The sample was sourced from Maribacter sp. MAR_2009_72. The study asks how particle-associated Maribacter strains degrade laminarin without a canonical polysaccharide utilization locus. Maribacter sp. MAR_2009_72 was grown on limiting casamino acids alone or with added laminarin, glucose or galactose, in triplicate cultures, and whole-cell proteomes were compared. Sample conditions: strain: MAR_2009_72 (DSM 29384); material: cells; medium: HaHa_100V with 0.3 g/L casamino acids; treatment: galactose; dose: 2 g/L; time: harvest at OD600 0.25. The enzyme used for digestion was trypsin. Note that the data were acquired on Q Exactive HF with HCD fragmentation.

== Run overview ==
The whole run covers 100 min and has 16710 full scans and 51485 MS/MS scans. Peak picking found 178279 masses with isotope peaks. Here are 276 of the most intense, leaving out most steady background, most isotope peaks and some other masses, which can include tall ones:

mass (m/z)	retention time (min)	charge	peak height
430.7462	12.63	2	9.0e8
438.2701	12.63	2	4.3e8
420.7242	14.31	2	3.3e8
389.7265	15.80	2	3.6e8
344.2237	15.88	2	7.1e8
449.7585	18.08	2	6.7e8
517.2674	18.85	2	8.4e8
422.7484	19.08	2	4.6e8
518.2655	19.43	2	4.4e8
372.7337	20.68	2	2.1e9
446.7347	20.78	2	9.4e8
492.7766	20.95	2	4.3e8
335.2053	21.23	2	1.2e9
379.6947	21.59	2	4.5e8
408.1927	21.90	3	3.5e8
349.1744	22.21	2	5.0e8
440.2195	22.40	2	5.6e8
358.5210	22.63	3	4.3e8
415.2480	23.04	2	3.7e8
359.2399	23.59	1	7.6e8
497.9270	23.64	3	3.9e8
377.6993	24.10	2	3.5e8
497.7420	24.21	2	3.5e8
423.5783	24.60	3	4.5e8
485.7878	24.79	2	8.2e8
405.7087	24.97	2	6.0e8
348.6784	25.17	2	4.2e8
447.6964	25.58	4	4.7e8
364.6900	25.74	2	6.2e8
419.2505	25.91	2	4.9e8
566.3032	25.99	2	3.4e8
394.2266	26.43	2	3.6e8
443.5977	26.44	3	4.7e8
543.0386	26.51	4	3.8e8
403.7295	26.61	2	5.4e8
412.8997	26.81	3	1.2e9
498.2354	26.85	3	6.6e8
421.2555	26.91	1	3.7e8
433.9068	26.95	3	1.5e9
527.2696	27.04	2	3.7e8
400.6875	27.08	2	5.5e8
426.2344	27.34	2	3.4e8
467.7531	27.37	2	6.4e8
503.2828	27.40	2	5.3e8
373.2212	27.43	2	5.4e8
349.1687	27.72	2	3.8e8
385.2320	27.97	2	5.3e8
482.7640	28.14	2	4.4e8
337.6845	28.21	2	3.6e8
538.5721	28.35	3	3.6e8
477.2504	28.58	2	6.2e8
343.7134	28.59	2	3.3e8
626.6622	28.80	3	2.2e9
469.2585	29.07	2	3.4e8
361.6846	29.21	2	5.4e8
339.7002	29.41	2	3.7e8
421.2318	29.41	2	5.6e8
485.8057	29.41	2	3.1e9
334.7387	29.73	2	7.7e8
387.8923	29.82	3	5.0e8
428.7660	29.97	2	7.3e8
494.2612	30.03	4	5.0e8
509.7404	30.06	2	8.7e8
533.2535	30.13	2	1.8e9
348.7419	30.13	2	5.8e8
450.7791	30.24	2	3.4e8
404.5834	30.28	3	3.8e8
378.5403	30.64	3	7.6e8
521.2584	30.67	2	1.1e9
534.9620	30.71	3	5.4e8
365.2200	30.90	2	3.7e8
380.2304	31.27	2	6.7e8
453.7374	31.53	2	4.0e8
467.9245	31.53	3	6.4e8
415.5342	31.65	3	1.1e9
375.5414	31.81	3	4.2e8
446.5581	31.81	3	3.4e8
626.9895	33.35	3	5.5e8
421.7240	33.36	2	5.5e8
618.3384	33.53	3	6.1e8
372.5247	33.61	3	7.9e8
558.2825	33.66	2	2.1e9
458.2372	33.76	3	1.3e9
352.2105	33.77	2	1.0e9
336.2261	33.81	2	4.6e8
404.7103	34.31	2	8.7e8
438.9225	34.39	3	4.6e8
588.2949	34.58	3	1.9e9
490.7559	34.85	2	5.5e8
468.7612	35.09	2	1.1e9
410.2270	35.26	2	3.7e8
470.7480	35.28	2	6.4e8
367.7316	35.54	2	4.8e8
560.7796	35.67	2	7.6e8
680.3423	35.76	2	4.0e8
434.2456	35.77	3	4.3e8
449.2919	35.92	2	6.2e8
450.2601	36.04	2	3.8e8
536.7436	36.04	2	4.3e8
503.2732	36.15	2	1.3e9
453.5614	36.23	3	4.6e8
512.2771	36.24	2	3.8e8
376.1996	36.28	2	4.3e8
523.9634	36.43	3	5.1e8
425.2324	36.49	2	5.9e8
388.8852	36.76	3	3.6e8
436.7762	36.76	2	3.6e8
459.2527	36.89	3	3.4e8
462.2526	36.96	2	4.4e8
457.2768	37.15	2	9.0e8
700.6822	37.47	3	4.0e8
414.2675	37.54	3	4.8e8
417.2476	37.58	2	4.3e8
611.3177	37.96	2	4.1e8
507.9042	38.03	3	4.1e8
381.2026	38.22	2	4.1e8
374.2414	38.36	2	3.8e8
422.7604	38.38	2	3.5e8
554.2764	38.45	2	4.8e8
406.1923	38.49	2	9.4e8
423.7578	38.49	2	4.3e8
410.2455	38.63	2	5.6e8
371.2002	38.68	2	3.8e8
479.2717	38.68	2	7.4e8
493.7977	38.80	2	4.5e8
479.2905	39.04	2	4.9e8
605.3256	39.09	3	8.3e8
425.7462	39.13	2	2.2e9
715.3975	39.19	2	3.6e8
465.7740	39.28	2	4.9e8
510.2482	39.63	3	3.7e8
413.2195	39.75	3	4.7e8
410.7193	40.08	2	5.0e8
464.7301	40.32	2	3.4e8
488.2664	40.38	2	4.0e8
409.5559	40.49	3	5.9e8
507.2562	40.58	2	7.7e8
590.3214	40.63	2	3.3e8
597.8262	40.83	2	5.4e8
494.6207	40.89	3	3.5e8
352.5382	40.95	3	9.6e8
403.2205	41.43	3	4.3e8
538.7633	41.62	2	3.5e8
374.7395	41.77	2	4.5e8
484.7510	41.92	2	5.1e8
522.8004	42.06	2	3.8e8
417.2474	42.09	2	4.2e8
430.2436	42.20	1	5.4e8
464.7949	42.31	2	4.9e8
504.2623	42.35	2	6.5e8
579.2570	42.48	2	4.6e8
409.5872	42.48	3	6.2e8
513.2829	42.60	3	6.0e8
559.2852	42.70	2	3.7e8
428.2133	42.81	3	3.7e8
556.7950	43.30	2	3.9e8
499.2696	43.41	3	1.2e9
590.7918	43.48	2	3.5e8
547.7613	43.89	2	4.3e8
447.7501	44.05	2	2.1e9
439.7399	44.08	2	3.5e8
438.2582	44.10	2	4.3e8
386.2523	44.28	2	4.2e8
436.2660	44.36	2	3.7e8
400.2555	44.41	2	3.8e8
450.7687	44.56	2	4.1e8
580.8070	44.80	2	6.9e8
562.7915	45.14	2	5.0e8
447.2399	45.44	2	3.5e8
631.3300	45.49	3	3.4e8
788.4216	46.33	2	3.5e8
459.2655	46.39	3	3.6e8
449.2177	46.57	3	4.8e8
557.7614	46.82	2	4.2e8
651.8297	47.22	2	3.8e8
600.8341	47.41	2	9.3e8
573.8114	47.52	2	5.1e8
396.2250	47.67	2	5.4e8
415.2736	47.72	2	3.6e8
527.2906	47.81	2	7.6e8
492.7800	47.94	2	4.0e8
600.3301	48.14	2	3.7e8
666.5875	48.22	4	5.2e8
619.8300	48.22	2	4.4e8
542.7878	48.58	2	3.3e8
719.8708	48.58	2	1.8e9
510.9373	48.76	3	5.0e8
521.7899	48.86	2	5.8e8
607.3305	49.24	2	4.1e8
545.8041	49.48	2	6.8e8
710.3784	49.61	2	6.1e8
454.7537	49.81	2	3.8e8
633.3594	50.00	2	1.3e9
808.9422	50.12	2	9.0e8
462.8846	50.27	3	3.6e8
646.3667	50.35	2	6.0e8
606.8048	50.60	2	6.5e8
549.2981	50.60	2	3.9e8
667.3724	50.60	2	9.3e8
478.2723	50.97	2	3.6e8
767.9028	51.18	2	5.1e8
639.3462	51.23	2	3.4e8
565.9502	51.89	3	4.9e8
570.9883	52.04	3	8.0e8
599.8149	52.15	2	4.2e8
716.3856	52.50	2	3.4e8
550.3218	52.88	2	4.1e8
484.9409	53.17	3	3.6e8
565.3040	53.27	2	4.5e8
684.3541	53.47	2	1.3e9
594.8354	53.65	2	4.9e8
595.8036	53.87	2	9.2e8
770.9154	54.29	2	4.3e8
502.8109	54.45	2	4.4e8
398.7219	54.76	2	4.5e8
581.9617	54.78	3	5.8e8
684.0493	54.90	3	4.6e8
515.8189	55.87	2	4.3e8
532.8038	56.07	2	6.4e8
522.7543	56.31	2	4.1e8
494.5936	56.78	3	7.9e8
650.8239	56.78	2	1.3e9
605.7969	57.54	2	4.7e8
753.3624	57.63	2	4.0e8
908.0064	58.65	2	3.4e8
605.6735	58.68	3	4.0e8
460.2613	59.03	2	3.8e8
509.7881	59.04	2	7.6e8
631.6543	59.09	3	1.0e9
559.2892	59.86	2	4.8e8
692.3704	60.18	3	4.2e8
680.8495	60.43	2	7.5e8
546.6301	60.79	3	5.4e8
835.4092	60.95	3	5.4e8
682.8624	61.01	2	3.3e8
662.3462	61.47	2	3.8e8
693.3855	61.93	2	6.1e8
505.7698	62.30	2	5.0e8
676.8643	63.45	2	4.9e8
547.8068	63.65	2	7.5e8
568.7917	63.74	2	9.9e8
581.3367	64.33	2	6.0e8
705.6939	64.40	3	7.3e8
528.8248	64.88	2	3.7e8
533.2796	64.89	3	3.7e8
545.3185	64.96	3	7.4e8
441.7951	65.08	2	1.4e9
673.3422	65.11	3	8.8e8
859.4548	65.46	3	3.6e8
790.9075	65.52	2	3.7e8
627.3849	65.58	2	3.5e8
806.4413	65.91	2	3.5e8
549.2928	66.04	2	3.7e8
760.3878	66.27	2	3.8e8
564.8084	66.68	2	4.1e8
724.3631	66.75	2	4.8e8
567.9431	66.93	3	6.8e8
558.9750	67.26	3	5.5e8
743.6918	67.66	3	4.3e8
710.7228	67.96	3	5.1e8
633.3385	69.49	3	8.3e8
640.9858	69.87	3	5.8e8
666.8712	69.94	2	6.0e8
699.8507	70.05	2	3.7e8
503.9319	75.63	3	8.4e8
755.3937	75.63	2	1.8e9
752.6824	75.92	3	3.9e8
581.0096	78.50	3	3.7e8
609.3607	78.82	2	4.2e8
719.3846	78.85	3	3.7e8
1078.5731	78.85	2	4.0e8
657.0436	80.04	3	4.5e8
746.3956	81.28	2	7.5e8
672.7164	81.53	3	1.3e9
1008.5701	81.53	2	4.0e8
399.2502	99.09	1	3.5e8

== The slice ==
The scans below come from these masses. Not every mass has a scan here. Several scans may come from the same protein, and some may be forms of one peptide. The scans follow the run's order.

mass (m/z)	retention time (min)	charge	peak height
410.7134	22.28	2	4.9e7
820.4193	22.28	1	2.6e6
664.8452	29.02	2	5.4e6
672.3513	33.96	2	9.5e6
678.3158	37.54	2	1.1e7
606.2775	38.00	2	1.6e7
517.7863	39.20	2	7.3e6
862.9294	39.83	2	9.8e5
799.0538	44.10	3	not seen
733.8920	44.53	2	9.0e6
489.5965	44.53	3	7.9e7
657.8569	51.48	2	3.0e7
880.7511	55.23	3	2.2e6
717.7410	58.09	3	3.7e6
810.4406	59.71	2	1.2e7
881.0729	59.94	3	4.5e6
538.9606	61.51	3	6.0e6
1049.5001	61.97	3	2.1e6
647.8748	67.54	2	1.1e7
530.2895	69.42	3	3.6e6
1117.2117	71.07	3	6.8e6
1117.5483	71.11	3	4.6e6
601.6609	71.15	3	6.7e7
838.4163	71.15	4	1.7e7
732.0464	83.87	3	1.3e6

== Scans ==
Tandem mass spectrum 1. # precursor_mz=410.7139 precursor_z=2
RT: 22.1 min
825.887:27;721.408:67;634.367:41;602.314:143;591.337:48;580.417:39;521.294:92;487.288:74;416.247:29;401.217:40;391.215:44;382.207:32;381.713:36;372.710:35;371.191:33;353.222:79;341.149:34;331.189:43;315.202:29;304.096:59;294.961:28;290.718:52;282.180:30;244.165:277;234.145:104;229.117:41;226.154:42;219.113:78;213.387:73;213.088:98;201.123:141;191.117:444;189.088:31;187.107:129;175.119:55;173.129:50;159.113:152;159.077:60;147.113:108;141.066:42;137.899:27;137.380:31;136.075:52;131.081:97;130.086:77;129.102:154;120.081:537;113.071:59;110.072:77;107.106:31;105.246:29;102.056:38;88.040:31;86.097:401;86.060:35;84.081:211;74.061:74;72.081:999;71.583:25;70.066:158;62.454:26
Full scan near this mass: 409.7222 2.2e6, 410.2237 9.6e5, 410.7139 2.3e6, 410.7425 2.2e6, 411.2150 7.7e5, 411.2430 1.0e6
Candidate: AFDATAPK
Certainty: near certain
Fragment ions: {"immonium P": 70.066, "immonium T": 74.061, "immonium K-NH3": 84.081, "immonium D": 88.040, "immonium F": 120.081, "y1-H2O": 129.102, "y1-NH3": 130.086, "y1": 147.113, "a2": 191.117, "b2": 219.113, "y2-H2O": 226.154, "y2": 244.165, "y3": 315.202, "y4": 416.247, "y5": 487.288, "y6": 602.314}

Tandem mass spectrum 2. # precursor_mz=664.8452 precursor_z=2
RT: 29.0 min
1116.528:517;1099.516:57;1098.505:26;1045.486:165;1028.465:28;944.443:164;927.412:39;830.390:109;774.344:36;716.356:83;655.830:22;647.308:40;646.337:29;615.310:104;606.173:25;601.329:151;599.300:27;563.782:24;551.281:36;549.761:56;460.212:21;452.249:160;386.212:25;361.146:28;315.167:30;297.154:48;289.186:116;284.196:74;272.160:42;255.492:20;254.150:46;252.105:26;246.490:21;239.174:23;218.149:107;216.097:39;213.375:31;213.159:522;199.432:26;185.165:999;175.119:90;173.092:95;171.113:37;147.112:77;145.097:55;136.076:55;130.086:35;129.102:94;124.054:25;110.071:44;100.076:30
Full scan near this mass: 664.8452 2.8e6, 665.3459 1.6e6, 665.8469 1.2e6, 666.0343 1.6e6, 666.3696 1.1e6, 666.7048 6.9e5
Candidate: LVATNNTYYAAK
Certainty: near certain
Fragment ions: {"y1-H2O": 129.102, "y1-NH3": 130.086, "immonium Y": 136.076, "int. AT-CO": 145.097, "y1": 147.112, "int. VA": 171.113, "int. AT": 173.092, "a2": 185.165, "b2": 213.159, "int. TN": 216.097, "y2": 218.149, "y3-NH3": 272.160, "b3": 284.196, "y3": 289.186, "y4": 452.249, "y10-H2O²⁺": 549.761, "y11-H2O²⁺": 599.300, "y5": 615.310, "y6": 716.356, "y8-NH3": 927.412, "y8": 944.443, "y9-NH3": 1028.465, "y9": 1045.486, "y10": 1116.528}

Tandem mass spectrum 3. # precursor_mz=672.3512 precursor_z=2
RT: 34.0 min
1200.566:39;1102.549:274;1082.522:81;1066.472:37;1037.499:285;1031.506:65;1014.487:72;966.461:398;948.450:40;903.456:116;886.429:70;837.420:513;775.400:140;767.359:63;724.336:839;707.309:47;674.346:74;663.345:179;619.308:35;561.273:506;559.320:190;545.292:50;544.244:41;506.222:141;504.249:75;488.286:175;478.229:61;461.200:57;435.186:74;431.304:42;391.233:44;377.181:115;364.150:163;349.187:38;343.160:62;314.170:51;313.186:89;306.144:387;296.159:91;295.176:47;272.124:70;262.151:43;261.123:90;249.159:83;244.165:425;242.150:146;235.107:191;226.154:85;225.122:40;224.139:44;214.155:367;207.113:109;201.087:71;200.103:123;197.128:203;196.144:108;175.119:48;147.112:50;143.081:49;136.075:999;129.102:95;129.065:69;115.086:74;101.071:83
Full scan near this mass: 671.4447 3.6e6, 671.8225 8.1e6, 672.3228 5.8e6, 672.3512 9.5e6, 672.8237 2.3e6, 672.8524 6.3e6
Candidate: QIAQQTDAPFPK
Certainty: near certain
Fragment ions: {"a1": 101.071, "y1-H2O": 129.102, "y1": 147.112, "a2": 214.155, "b2-H2O": 224.139, "b2-NH3": 225.122, "y2-H2O": 226.154, "b2": 242.150, "y2": 244.165, "b3-H2O": 295.176, "b3-NH3": 296.159, "b3": 313.186, "y3": 391.233, "y4": 488.286, "y5": 559.320, "precursor-H2O²⁺": 663.345, "y6": 674.346, "b7-H2O": 767.359, "y7": 775.400, "y8-NH3": 886.429, "y8": 903.456, "y9-NH3": 1014.487, "y9": 1031.506, "b10-H2O": 1082.522, "y10": 1102.549}

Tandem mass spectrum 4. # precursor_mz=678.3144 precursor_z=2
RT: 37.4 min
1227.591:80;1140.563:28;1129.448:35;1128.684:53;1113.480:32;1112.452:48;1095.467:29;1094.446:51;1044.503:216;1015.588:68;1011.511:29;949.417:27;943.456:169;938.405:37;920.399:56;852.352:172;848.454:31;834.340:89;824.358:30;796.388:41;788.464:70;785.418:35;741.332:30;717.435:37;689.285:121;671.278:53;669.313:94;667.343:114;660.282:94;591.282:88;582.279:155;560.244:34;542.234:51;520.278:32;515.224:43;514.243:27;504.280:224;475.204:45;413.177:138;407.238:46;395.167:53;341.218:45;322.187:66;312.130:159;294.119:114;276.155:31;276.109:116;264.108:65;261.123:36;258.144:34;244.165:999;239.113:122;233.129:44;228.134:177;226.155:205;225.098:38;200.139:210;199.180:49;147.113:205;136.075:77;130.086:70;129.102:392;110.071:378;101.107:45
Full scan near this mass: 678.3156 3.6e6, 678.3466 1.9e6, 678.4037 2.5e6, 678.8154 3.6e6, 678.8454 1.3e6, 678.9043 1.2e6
Candidate: SSHTFEYPYPK
Certainty: near certain
Fragment ions: {"immonium K": 101.107, "immonium H": 110.071, "y1-H2O": 129.102, "y1-NH3": 130.086, "immonium Y": 136.075, "y1": 147.113, "int. SH": 225.098, "y2-H2O": 226.155, "int. YP-CO": 233.129, "int. HT": 239.113, "y2": 244.165, "int. YP": 261.123, "b3-H2O": 294.119, "b3": 312.130, "b4-H2O": 395.167, "b4": 413.177, "b8²⁺": 475.204, "y4": 504.280, "y8-NH3²⁺": 514.243, "int. HTFE": 515.224, "b5-H2O": 542.234, "b5": 560.244, "y9-H2O²⁺": 582.279, "y9²⁺": 591.282, "y5": 667.343, "precursor-H2O²⁺": 669.313, "b6-H2O": 671.278, "b6": 689.285, "y6": 796.388, "a7": 824.358, "b7-H2O": 834.340, "b7": 852.352, "y7": 943.456, "y8": 1044.503, "b9-H2O": 1094.446}

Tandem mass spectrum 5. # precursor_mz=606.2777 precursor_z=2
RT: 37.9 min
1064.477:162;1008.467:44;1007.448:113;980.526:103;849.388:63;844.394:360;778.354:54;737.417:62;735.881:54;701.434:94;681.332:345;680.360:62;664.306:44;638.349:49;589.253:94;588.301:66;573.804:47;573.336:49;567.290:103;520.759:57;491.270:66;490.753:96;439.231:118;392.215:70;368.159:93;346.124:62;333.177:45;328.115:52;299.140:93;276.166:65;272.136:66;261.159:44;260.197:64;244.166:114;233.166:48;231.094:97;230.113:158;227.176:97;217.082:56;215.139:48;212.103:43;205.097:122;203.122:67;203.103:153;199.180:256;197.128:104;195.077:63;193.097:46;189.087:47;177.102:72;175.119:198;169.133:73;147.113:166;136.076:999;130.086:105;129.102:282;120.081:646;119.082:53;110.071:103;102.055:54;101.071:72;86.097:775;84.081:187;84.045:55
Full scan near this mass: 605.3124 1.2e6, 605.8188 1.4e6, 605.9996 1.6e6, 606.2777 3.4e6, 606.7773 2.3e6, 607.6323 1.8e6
Candidate: FGYYNQYTR
Certainty: near certain
Fragment ions: {"immonium Q-NH3": 84.045, "immonium Q": 101.071, "immonium F": 120.081, "immonium Y": 136.076, "y1": 175.119, "a2": 177.102, "b2": 205.097, "y2": 276.166, "b3": 368.159, "y3": 439.231, "y4": 567.290, "y5-NH3": 664.306, "y5": 681.332, "y6": 844.394, "y7": 1007.448, "y8": 1064.477}

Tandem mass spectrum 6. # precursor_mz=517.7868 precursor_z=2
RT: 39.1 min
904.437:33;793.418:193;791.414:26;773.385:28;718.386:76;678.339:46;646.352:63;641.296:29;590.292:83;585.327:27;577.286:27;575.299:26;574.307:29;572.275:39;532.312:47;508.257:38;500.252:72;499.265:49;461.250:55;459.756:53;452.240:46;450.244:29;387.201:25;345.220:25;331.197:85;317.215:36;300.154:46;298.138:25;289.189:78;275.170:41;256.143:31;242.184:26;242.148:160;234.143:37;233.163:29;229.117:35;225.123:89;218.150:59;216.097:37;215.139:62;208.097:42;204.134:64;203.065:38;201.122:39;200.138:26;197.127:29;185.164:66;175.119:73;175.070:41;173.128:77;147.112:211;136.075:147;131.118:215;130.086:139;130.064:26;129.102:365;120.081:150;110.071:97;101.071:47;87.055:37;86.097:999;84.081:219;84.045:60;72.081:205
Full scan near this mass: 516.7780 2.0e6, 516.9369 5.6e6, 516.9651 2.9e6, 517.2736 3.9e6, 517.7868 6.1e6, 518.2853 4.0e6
Candidate: LQFNTNLGK
Certainty: near certain
Fragment ions: {"immonium Q-NH3": 84.045, "immonium K-NH3": 84.081, "immonium L/I": 86.097, "immonium N": 87.055, "immonium Q": 101.071, "immonium F": 120.081, "y1-H2O": 129.102, "y1-NH3": 130.086, "y1": 147.112, "y2": 204.134, "int. NT": 216.097, "b2-NH3": 225.123, "b2": 242.148, "y3": 317.215, "y8-H2O²⁺": 452.240, "y8²⁺": 461.250, "y5": 532.312, "y6": 646.352, "y7": 793.418, "y8-NH3": 904.437}

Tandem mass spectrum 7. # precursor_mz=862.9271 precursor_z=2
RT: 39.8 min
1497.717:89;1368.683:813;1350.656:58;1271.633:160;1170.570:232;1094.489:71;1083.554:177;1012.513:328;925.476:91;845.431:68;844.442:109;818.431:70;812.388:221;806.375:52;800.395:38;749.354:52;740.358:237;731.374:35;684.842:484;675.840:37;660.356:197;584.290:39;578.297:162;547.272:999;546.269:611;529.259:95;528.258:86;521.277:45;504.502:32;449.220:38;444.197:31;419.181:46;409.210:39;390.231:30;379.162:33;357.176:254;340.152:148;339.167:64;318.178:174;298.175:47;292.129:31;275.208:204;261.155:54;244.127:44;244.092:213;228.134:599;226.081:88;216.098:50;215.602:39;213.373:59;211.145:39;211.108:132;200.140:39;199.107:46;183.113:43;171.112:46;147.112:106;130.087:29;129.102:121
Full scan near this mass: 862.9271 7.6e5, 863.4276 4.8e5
Candidate: INEPTSASLAYGMDKK
Certainty: near certain
Fragment ions: {"y1-H2O": 129.102, "y1-NH3": 130.087, "y1": 147.112, "int. PT-CO": 171.112, "int. PT": 199.107, "a2": 200.140, "b2-NH3": 211.108, "int. NE-CO": 216.098, "int. NE-H2O": 226.081, "b2": 228.134, "int. NE": 244.092, "int. DK": 244.127, "y2": 275.208, "int. AYG": 292.129, "b3-H2O": 339.167, "b3-NH3": 340.152, "b3": 357.176, "y3": 390.231, "y4": 521.277, "y5": 578.297, "y13-H2O²⁺": 675.840, "y13²⁺": 684.842, "y14-H2O²⁺": 740.358, "y14²⁺": 749.354, "y15²⁺": 806.375, "y7": 812.388, "y8": 925.476, "y9": 1012.513, "y10": 1083.554, "y11": 1170.570, "y12": 1271.633, "y13-H2O": 1350.656, "y13": 1368.683, "y14": 1497.717}

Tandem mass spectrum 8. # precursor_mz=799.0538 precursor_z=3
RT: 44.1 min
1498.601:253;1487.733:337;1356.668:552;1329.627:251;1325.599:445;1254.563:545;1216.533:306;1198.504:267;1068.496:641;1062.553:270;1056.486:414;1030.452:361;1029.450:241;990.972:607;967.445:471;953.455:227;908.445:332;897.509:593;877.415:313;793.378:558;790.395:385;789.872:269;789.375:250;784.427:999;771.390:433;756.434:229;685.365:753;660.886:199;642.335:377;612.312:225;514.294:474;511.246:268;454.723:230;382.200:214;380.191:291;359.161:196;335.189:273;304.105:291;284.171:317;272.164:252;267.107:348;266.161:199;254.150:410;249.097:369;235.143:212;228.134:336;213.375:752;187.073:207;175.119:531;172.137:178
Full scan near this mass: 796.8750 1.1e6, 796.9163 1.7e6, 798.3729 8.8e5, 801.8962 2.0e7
Candidate: GRELTQVLSQEDMHELNMHK
Certainty: very likely
Fragment ions: {"y2-H2O": 266.161, "y2": 284.171, "int. HEL": 380.191, "y7²⁺": 454.723, "y8-H2O²⁺": 511.246, "b11-H2O²⁺": 612.312, "y5": 642.335, "b6": 685.365, "a7": 756.434, "y6": 771.390, "b7": 784.427, "precursor-NH3³⁺": 793.378, "b15²⁺": 877.415, "b8": 897.509, "y7": 908.445, "b17²⁺": 990.972, "b18²⁺": 1056.486, "b12": 1356.668, "b13": 1487.733}

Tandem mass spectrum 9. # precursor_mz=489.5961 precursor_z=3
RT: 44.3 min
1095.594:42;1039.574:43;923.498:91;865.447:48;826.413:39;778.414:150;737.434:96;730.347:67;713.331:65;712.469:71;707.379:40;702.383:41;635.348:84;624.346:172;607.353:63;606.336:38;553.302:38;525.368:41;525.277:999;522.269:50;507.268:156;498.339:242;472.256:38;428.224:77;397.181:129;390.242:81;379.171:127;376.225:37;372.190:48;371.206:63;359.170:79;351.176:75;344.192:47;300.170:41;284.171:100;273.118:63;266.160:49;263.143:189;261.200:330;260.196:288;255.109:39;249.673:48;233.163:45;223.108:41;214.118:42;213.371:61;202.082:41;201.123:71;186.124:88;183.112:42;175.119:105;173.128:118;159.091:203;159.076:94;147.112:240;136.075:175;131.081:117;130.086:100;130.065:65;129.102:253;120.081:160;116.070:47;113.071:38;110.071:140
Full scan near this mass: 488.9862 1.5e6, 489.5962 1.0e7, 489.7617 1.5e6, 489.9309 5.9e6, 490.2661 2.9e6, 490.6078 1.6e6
Candidate: ASNVTAWLVPGSHK
Certainty: near certain
Fragment ions: {"immonium H": 110.071, "y1-H2O": 129.102, "y1-NH3": 130.086, "a2": 131.081, "y1": 147.112, "b2": 159.076, "immonium W": 159.091, "int. VT-CO": 173.128, "int. VT-H2O": 183.112, "int. NV-CO": 186.124, "int. VT": 201.123, "int. SN": 202.082, "int. NV": 214.118, "b3-H2O": 255.109, "y5²⁺": 263.143, "y2-H2O": 266.160, "b3": 273.118, "y2": 284.171, "int. WL": 300.170, "a4": 344.192, "int. TAW": 359.170, "y3": 371.206, "b4": 372.190, "int. PGSH": 379.171, "y4": 428.224, "int. TAWL": 472.256, "y5-H2O": 507.268, "y5": 525.277, "y6-H2O": 606.336, "y6": 624.346, "b7-NH3": 713.331, "b7": 730.347, "y7": 737.434, "b8-NH3": 826.413, "y8": 923.498, "y10": 1095.594}

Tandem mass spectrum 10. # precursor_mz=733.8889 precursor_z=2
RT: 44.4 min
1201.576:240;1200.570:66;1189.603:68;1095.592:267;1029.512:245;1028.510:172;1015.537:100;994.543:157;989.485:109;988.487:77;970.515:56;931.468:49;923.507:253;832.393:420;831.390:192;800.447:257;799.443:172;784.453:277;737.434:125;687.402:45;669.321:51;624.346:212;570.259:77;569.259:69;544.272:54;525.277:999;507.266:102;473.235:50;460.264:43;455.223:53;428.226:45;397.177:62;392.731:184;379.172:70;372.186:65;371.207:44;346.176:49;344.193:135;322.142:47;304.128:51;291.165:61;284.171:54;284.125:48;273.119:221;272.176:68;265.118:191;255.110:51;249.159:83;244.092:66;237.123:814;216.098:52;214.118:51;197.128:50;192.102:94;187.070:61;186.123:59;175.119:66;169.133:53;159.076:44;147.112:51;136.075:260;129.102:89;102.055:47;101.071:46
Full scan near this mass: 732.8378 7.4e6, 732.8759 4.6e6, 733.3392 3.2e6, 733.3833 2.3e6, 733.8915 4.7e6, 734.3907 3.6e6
Same neutral mass as scan 9, in a different charge state and at about the same time. Shared peaks include scan 9's y2, y3, y4, y5, y6, y7, y8 and y10.
Candidate: ASNVTAWLVPGSHK
Certainty: near certain
Fragment ions: {"y1-H2O": 129.102, "y1": 147.112, "b2": 159.076, "b3-H2O": 255.110, "b3": 273.119, "y2": 284.171, "a4": 344.193, "y3": 371.207, "b4": 372.186, "int. PGSH": 379.172, "y4": 428.226, "b5-H2O": 455.223, "b5": 473.235, "y5-H2O": 507.266, "y5": 525.277, "b6": 544.272, "y6": 624.346, "y7": 737.434, "y8": 923.507, "y9": 994.543, "y10": 1095.592}
Probably co-isolated: TYGDPVYVYDSGK, 2+, precursor 732.34. Ions: b2 265.118, y3 291.165, b3 322.142, y5 569.259, y7 831.390

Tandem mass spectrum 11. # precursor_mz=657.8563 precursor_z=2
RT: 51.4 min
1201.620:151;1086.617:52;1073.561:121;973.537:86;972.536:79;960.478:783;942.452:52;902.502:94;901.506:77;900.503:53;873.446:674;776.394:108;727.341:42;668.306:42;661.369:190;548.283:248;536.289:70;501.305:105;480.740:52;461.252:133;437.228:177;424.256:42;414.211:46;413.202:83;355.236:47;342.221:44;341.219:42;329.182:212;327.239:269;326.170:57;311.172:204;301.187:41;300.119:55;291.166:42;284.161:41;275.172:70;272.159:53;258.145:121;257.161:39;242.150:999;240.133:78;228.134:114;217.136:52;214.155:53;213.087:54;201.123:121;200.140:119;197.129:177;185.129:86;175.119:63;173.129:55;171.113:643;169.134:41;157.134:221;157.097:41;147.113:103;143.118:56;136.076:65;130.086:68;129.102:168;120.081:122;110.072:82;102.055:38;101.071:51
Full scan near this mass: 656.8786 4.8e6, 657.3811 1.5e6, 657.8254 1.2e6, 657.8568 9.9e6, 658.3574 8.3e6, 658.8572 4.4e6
Candidate: IGAISPDISWQK
Certainty: near certain
Fragment ions: {"immonium Q": 101.071, "y1-H2O": 129.102, "y1-NH3": 130.086, "a2": 143.118, "y1": 147.113, "int. AI-CO": 157.134, "b2": 171.113, "int. IS-CO": 173.129, "int. AI": 185.129, "int. IS": 201.123, "int. PD": 213.087, "a3": 214.155, "b3": 242.150, "y2-H2O": 257.161, "y2-NH3": 258.145, "int. AIS": 272.159, "y2": 275.172, "int. SPD": 300.119, "int. PDI": 326.170, "a4": 327.239, "int. GAIS": 329.182, "b4": 355.236, "int. ISPD": 413.202, "b5-H2O": 424.256, "y7²⁺": 437.228, "y3": 461.252, "y8²⁺": 480.740, "y4": 548.283, "y5": 661.369, "int. PDISWQ": 727.341, "y6": 776.394, "y7": 873.446, "y8": 960.478, "y9": 1073.561, "y11": 1201.620}

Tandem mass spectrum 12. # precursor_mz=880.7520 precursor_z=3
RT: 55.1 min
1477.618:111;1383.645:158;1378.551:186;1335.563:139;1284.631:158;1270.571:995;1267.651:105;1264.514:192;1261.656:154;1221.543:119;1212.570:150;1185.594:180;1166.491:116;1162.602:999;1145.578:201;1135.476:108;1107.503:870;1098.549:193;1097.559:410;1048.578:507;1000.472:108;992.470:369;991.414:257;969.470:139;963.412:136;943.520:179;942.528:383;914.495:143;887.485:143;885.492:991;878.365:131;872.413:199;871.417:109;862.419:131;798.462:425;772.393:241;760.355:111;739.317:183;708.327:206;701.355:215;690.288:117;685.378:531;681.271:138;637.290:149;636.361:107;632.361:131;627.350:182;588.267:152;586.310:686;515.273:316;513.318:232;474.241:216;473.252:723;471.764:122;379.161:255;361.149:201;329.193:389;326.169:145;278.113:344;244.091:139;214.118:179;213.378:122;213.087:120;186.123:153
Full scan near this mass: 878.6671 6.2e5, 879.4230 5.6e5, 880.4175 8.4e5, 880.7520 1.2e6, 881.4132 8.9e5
Candidate: SDNRPSNGYGSENVNYSLVAWGPR selected as M+1
Certainty: near certain
Fragment ions: {"int. GYG": 278.113, "y3": 329.193, "y4": 515.273, "y5": 586.310, "b13-NH3²⁺": 681.271, "y6": 685.378, "b14²⁺": 739.317, "y7": 798.462, "y8": 885.492, "b9": 991.414, "b11": 1135.476, "y10-NH3": 1145.578, "y10": 1162.602, "y11": 1261.656, "b12": 1264.514, "b13": 1378.551, "b14": 1477.618}

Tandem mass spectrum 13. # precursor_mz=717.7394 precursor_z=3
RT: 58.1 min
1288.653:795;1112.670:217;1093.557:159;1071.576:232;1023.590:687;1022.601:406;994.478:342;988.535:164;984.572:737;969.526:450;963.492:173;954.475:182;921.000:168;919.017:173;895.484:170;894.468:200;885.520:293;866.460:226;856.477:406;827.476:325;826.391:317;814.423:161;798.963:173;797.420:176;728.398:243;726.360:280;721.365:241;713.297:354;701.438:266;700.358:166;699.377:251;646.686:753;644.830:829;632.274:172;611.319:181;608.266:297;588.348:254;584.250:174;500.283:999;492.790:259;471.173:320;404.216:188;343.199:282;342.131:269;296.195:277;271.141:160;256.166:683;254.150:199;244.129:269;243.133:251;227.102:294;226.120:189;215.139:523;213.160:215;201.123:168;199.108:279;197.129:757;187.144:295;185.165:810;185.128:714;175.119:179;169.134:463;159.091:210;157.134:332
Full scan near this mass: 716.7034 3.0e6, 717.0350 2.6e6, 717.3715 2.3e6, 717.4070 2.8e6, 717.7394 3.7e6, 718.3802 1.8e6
Candidate: VIPEDEIEIKPQISGIIEK selected as M+1
Certainty: very likely
Fragment ions: {"a2": 185.165, "b2": 213.160, "y9²⁺": 492.790, "y17³⁺": 646.686, "y14²⁺": 798.963, "y15²⁺": 856.477, "y16²⁺": 921.000, "y17²⁺": 969.526, "y9": 984.572, "y10": 1112.670}

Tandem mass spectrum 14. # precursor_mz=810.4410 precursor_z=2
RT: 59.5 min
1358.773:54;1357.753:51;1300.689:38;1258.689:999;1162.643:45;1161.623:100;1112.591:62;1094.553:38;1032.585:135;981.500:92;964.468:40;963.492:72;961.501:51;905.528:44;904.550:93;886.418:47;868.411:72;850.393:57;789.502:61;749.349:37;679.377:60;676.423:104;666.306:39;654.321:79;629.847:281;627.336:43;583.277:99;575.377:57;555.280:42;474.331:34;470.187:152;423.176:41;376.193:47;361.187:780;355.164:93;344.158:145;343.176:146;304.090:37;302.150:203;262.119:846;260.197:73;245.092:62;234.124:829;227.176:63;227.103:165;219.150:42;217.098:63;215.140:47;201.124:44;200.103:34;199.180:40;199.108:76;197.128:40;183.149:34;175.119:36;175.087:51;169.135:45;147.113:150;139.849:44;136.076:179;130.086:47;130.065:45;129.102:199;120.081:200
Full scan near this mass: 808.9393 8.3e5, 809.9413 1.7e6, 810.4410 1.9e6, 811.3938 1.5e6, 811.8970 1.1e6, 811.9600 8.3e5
Candidate: NFVPEQDITTTLIK selected as M+1
Certainty: near certain
Fragment ions: {"immonium F": 120.081, "y1-H2O": 129.102, "y1-NH3": 130.086, "y1": 147.113, "int. VP-CO": 169.135, "int. VP": 197.128, "int. PE-CO": 199.108, "int. LI-CO": 199.180, "int. IT": 215.140, "int. PE": 227.103, "int. LI": 227.176, "a2": 234.124, "b2-NH3": 245.092, "y2": 260.197, "b2": 262.119, "b3-H2O": 343.176, "b3-NH3": 344.158, "int. PEQ": 355.164, "b3": 361.187, "int. PEQD": 470.187, "y4": 474.331, "y5": 575.377, "int. PEQDI": 583.277, "y11²⁺": 629.847, "y6": 676.423, "y12²⁺": 679.377, "y7": 789.502, "y9": 1032.585, "y10": 1161.623, "y11": 1258.689, "y12": 1357.753}

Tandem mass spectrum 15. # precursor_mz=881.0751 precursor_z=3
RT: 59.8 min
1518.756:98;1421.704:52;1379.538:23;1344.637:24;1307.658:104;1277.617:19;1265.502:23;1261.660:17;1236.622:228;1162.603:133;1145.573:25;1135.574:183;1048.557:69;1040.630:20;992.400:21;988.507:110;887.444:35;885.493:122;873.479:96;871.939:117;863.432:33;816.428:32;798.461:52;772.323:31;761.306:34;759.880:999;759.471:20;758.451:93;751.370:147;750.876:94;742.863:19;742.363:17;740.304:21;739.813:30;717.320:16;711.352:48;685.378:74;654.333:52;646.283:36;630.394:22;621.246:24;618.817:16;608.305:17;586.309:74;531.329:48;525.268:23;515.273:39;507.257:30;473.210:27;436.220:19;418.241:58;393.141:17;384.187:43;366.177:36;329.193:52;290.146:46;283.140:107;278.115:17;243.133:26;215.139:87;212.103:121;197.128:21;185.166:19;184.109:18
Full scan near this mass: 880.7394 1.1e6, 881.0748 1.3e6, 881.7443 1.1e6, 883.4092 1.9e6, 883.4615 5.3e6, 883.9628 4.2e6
Candidate: SDNRPSN[Deamidated]GYGSENVNYSLVAWGPR selected as M+1
Certainty: very likely
Fragment ions: {"y3": 329.193, "b4": 473.210, "y4": 515.273, "y5": 586.309, "y6": 685.378, "b14²⁺": 739.813, "b7": 772.323, "y7": 798.461, "y8": 885.493, "b9": 992.400, "y9": 1048.557, "y10-NH3": 1145.573, "y10": 1162.603, "y11": 1261.660, "b12": 1265.502, "b13": 1379.538}

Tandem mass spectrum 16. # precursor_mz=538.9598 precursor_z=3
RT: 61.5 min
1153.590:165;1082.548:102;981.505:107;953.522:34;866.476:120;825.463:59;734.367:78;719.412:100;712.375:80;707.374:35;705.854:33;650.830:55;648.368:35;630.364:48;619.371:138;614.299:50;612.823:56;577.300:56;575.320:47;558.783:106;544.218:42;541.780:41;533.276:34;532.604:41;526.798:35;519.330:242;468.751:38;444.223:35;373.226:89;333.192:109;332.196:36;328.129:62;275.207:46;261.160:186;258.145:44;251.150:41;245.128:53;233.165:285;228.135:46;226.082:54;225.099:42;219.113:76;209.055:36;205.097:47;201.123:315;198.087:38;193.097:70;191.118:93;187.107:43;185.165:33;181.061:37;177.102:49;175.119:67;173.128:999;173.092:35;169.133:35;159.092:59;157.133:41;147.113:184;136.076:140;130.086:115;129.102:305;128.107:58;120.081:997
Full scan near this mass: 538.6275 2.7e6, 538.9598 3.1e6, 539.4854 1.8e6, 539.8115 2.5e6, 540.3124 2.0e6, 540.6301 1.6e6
Candidate: TVLFATDFAEPFKK selected as M+1
Certainty: near certain
Fragment ions: {"immonium F": 120.081, "y1-H2O": 129.102, "y1-NH3": 130.086, "y1": 147.113, "int. AT": 173.092, "a2": 173.128, "int. FA-CO": 191.118, "b2": 201.123, "int. FA": 219.113, "int. LF-CO": 233.165, "int. PF": 245.128, "int. LF": 261.160, "y2": 275.207, "int. LFA": 332.196, "int. PFK": 373.226, "y4": 519.330, "y9²⁺": 541.780, "y10²⁺": 577.300, "y5-H2O": 630.364, "y5": 648.368, "y11²⁺": 650.830, "y12²⁺": 707.374, "y6": 719.412, "y7": 866.476, "y8": 981.505, "y9": 1082.548, "y10": 1153.590}

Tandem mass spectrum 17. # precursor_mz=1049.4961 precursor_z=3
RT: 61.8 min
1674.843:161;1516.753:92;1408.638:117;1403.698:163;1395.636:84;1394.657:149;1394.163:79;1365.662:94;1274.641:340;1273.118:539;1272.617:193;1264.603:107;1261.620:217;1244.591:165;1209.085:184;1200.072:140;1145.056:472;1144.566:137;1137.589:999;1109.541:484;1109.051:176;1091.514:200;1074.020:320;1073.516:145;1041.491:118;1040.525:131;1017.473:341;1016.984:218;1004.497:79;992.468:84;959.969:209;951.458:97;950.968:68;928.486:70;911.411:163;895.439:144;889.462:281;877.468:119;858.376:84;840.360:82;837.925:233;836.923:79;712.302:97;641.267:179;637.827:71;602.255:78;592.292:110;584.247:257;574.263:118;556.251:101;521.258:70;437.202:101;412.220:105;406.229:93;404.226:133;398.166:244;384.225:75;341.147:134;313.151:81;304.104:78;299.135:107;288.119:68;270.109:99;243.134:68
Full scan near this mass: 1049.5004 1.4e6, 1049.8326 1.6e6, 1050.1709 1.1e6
Candidate: no peptide assigned

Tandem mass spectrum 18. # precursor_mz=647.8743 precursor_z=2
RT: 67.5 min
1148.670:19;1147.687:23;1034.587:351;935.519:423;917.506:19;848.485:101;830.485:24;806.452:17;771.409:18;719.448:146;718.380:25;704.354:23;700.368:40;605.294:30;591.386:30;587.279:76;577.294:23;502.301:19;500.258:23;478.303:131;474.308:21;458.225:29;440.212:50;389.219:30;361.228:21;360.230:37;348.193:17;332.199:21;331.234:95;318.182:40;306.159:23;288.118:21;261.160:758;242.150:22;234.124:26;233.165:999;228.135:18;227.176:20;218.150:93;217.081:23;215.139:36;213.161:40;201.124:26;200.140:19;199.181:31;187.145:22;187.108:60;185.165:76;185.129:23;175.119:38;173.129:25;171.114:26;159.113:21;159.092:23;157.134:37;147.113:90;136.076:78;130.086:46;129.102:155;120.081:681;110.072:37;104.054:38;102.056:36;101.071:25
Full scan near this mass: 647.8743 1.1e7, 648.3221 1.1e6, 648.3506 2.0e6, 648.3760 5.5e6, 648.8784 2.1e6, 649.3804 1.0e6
Candidate: FLVSEAGLFLAK
Certainty: near certain
Fragment ions: {"immonium E": 102.056, "immonium F": 120.081, "y1-H2O": 129.102, "y1-NH3": 130.086, "y1": 147.113, "int. LA-CO": 157.134, "int. VS-CO": 159.113, "int. GL": 171.114, "int. LA": 185.129, "int. LV-CO": 185.165, "int. VS": 187.108, "y2-H2O": 200.140, "y2-NH3": 201.124, "int. LV": 213.161, "int. SE": 217.081, "y2": 218.150, "a2": 233.165, "int. AGL": 242.150, "b2": 261.160, "int. SEA": 288.118, "int. GLF": 318.182, "y3": 331.234, "int. FLA": 332.199, "b3": 360.230, "int. AGLF": 389.219, "y4": 478.303, "y5": 591.386, "y7": 719.448, "y8-H2O": 830.485, "y8": 848.485, "y9-H2O": 917.506, "y9": 935.519, "y10": 1034.587}

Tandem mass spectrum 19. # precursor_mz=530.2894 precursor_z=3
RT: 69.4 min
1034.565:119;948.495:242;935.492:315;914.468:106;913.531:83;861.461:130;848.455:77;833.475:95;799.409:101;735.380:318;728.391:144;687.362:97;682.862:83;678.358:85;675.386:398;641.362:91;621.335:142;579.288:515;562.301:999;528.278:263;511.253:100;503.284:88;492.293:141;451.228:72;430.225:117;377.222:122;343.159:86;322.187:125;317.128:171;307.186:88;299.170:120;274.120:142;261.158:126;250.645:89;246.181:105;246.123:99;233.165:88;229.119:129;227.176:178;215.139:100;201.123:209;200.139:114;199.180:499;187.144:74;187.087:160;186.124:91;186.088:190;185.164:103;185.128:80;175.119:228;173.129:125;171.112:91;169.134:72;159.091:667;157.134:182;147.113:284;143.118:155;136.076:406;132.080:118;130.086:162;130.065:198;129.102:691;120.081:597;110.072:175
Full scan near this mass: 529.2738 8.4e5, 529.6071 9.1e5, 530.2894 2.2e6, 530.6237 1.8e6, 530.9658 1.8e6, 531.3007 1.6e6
Candidate: GKQN[Deamidated]VLSWLGQMVK
Certainty: toss-up
Alternative assignments: GKQ[Deamidated]NVLSWLGQMVK, toss-up
Fragment ions (best match): {"y1-H2O": 129.102, "y1-NH3": 130.086, "y1": 147.113, "immonium W": 159.091, "b2": 186.124, "y2": 246.181, "int. LGQ": 299.170, "int. GQM": 317.128, "int. QN[Deamidated]V": 343.159, "y3": 377.222, "b5-NH3": 511.253, "b5": 528.278, "y5": 562.301, "b6": 641.362, "y6": 675.386, "b7": 728.391, "y7": 861.461, "b8": 914.468, "y8": 948.495}

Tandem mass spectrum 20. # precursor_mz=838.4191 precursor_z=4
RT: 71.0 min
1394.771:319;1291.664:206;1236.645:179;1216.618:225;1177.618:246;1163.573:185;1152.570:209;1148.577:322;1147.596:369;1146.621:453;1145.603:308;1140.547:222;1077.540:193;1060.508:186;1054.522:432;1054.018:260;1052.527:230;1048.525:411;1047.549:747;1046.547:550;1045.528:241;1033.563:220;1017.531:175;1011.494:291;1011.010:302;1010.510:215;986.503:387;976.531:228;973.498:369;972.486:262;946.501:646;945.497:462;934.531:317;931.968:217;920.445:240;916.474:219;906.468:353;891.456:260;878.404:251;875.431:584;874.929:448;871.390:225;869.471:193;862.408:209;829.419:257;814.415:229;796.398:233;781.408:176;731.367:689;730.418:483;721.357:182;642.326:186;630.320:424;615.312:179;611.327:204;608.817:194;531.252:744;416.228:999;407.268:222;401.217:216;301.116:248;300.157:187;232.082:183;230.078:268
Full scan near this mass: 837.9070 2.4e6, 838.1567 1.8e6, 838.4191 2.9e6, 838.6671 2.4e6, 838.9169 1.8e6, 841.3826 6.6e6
Candidate: GGDAQAAQTAIDAASGTIASADEKVQAQYYFTK selected as M+3
Certainty: very likely
Fragment ions: {"b3": 230.078, "b4": 301.116, "y5": 721.357, "b10": 871.390, "y15²⁺": 874.929, "y15²⁺ 13C": 875.431, "y7": 920.445, "y17-NH3²⁺": 973.498, "y18²⁺": 1010.510, "y18²⁺ 13C": 1011.010, "y19-NH3²⁺": 1045.528, "y8": 1048.525, "y19²⁺": 1054.018, "y19²⁺ 13C": 1054.522, "y9": 1147.596}
Probably co-isolated: VLNDKFGIEEALMTTVHATTATQM[Oxidation]TVDGPSR, 4+, precursor 838.17. Ions: y4 416.228, y5 531.252, y6 630.320, y7 731.367, y8 878.404, b11 1216.618

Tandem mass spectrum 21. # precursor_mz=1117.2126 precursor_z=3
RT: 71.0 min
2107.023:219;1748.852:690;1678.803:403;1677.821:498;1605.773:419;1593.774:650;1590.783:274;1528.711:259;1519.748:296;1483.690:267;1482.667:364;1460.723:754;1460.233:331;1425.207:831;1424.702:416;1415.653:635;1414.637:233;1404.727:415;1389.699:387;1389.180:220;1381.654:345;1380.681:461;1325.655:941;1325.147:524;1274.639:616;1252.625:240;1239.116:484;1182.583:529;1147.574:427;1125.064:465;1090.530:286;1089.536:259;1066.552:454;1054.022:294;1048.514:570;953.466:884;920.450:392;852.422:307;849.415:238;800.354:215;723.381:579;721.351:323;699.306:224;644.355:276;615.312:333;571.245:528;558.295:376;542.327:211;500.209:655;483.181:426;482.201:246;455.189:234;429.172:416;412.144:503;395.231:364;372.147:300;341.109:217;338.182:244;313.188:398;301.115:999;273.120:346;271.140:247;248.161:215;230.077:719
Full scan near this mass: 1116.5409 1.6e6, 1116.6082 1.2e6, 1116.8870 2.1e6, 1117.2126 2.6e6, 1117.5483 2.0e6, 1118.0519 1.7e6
Candidate: GGDAQAAQTAIDAASGTIASADEKVQAQYYFTK selected as M+2
Certainty: near certain
Fragment ions: {"b3": 230.077, "y2": 248.161, "y4-NH3²⁺": 271.140, "a4": 273.120, "b4": 301.115, "y3": 395.231, "b5-NH3": 412.144, "b5": 429.172, "b6-H2O": 482.201, "b6-NH3": 483.181, "b6": 500.209, "y4": 558.295, "b7": 571.245, "b8": 699.306, "y5": 721.351, "b9": 800.354, "y6": 849.415, "y7": 920.450, "y8": 1048.514, "y19²⁺": 1054.022, "y20²⁺": 1089.536, "y21²⁺": 1125.064, "y9": 1147.574, "y22²⁺": 1182.583, "y23²⁺": 1239.116, "y24²⁺": 1274.639, "y25²⁺": 1325.147, "y25²⁺ 13C": 1325.655, "y26-NH3²⁺": 1380.681, "y26²⁺": 1389.180, "y11": 1404.727, "y27²⁺": 1424.702, "y27²⁺ 13C": 1425.207, "y28²⁺": 1460.233, "y28²⁺ 13C": 1460.723, "y12": 1519.748, "y13": 1590.783, "y14": 1677.821, "y15": 1748.852, "y19": 2107.023}

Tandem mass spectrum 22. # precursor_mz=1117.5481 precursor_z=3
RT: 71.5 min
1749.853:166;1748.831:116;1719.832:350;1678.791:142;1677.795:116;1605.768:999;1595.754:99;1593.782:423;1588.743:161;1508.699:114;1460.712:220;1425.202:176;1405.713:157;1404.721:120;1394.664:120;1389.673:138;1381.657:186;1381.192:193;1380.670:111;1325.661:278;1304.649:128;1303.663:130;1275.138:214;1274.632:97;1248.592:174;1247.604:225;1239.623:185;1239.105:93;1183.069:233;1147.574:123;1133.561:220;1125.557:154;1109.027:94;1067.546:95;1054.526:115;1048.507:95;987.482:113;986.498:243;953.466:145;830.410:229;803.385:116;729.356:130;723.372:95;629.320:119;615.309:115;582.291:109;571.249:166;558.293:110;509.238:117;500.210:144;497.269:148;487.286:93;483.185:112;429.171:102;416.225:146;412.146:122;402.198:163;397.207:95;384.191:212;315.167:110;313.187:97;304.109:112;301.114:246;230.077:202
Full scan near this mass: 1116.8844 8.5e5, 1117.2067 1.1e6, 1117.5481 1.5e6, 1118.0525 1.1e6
Candidate: GGDAQAAQ[Deamidated]TAIDAASGTIASADEKVQAQYYFTK selected as M+2
Certainty: likely
Alternative assignments: GGDAQAAQTAIDAASGTIASADEKVQAQYYFTK selected as M+3, long shot
Fragment ions (best match): {"b3": 230.077, "b4": 301.114, "b5-NH3": 412.146, "b5": 429.171, "b6-NH3": 483.185, "b6": 500.210, "y4": 558.293, "b7": 571.249, "y14-H2O²⁺": 830.410, "y8": 1048.507, "y9": 1147.574, "y23²⁺": 1239.105, "y24²⁺": 1274.632, "y24²⁺ 13C": 1275.138, "y26-H2O²⁺": 1380.670, "y26²⁺": 1389.673, "y11": 1404.721, "y11 13C": 1405.713, "y27²⁺": 1425.202, "y28²⁺": 1460.712, "y14": 1677.795, "y14 13C": 1678.791, "y15": 1748.831}

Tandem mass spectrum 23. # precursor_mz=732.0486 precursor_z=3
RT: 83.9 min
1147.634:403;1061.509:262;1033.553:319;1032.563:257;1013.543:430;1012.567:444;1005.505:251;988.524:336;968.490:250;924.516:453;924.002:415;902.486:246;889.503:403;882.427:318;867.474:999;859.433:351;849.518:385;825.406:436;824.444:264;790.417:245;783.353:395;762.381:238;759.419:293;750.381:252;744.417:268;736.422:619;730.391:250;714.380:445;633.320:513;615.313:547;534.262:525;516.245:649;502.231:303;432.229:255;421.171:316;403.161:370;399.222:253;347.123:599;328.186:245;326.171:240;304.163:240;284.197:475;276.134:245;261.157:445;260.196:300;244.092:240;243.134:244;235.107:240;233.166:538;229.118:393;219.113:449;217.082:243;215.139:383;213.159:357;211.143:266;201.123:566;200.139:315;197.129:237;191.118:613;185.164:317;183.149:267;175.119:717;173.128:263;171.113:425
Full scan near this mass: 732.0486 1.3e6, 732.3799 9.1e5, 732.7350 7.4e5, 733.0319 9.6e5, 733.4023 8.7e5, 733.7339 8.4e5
Candidate: IFGNISASYDITDHITASIR
Certainty: toss-up
Fragment ions: {"y1": 175.119, "a2": 233.166, "b2": 261.157, "b4": 432.229, "b6-NH3": 615.313, "b8": 790.417, "y15²⁺": 825.406, "y9": 1013.543}

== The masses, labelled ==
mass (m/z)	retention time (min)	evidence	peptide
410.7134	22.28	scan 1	AFDATAPK
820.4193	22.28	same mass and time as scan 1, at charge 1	AFDATAPK
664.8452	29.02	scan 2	LVATNNTYYAAK
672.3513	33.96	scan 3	QIAQQTDAPFPK
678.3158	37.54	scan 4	SSHTFEYPYPK
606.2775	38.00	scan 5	FGYYNQYTR
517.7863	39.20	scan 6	LQFNTNLGK
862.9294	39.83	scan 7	INEPTSASLAYGMDKK
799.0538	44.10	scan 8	GRELTQVLSQEDMHELNMHK
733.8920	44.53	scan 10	ASNVTAWLVPGSHK
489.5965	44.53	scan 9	ASNVTAWLVPGSHK
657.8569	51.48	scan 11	IGAISPDISWQK
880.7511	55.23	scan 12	SDNRPSNGYGSENVNYSLVAWGPR selected as M+1
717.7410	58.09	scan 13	VIPEDEIEIKPQISGIIEK selected as M+1
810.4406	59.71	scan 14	NFVPEQDITTTLIK selected as M+1
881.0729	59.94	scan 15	SDNRPSN[Deamidated]GYGSENVNYSLVAWGPR selected as M+1
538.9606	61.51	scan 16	TVLFATDFAEPFKK selected as M+1
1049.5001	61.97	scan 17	not assigned
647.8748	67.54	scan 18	FLVSEAGLFLAK
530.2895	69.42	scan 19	GKQN[Deamidated]VLSWLGQMVK (site uncertain)
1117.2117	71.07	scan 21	GGDAQAAQTAIDAASGTIASADEKVQAQYYFTK selected as M+2
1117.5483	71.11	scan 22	GGDAQAAQ[Deamidated]TAIDAASGTIASADEKVQAQYYFTK selected as M+2 (uncertain)
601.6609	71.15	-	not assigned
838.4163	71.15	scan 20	GGDAQAAQTAIDAASGTIASADEKVQAQYYFTK selected as M+3
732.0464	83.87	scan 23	IFGNISASYDITDHITASIR (uncertain)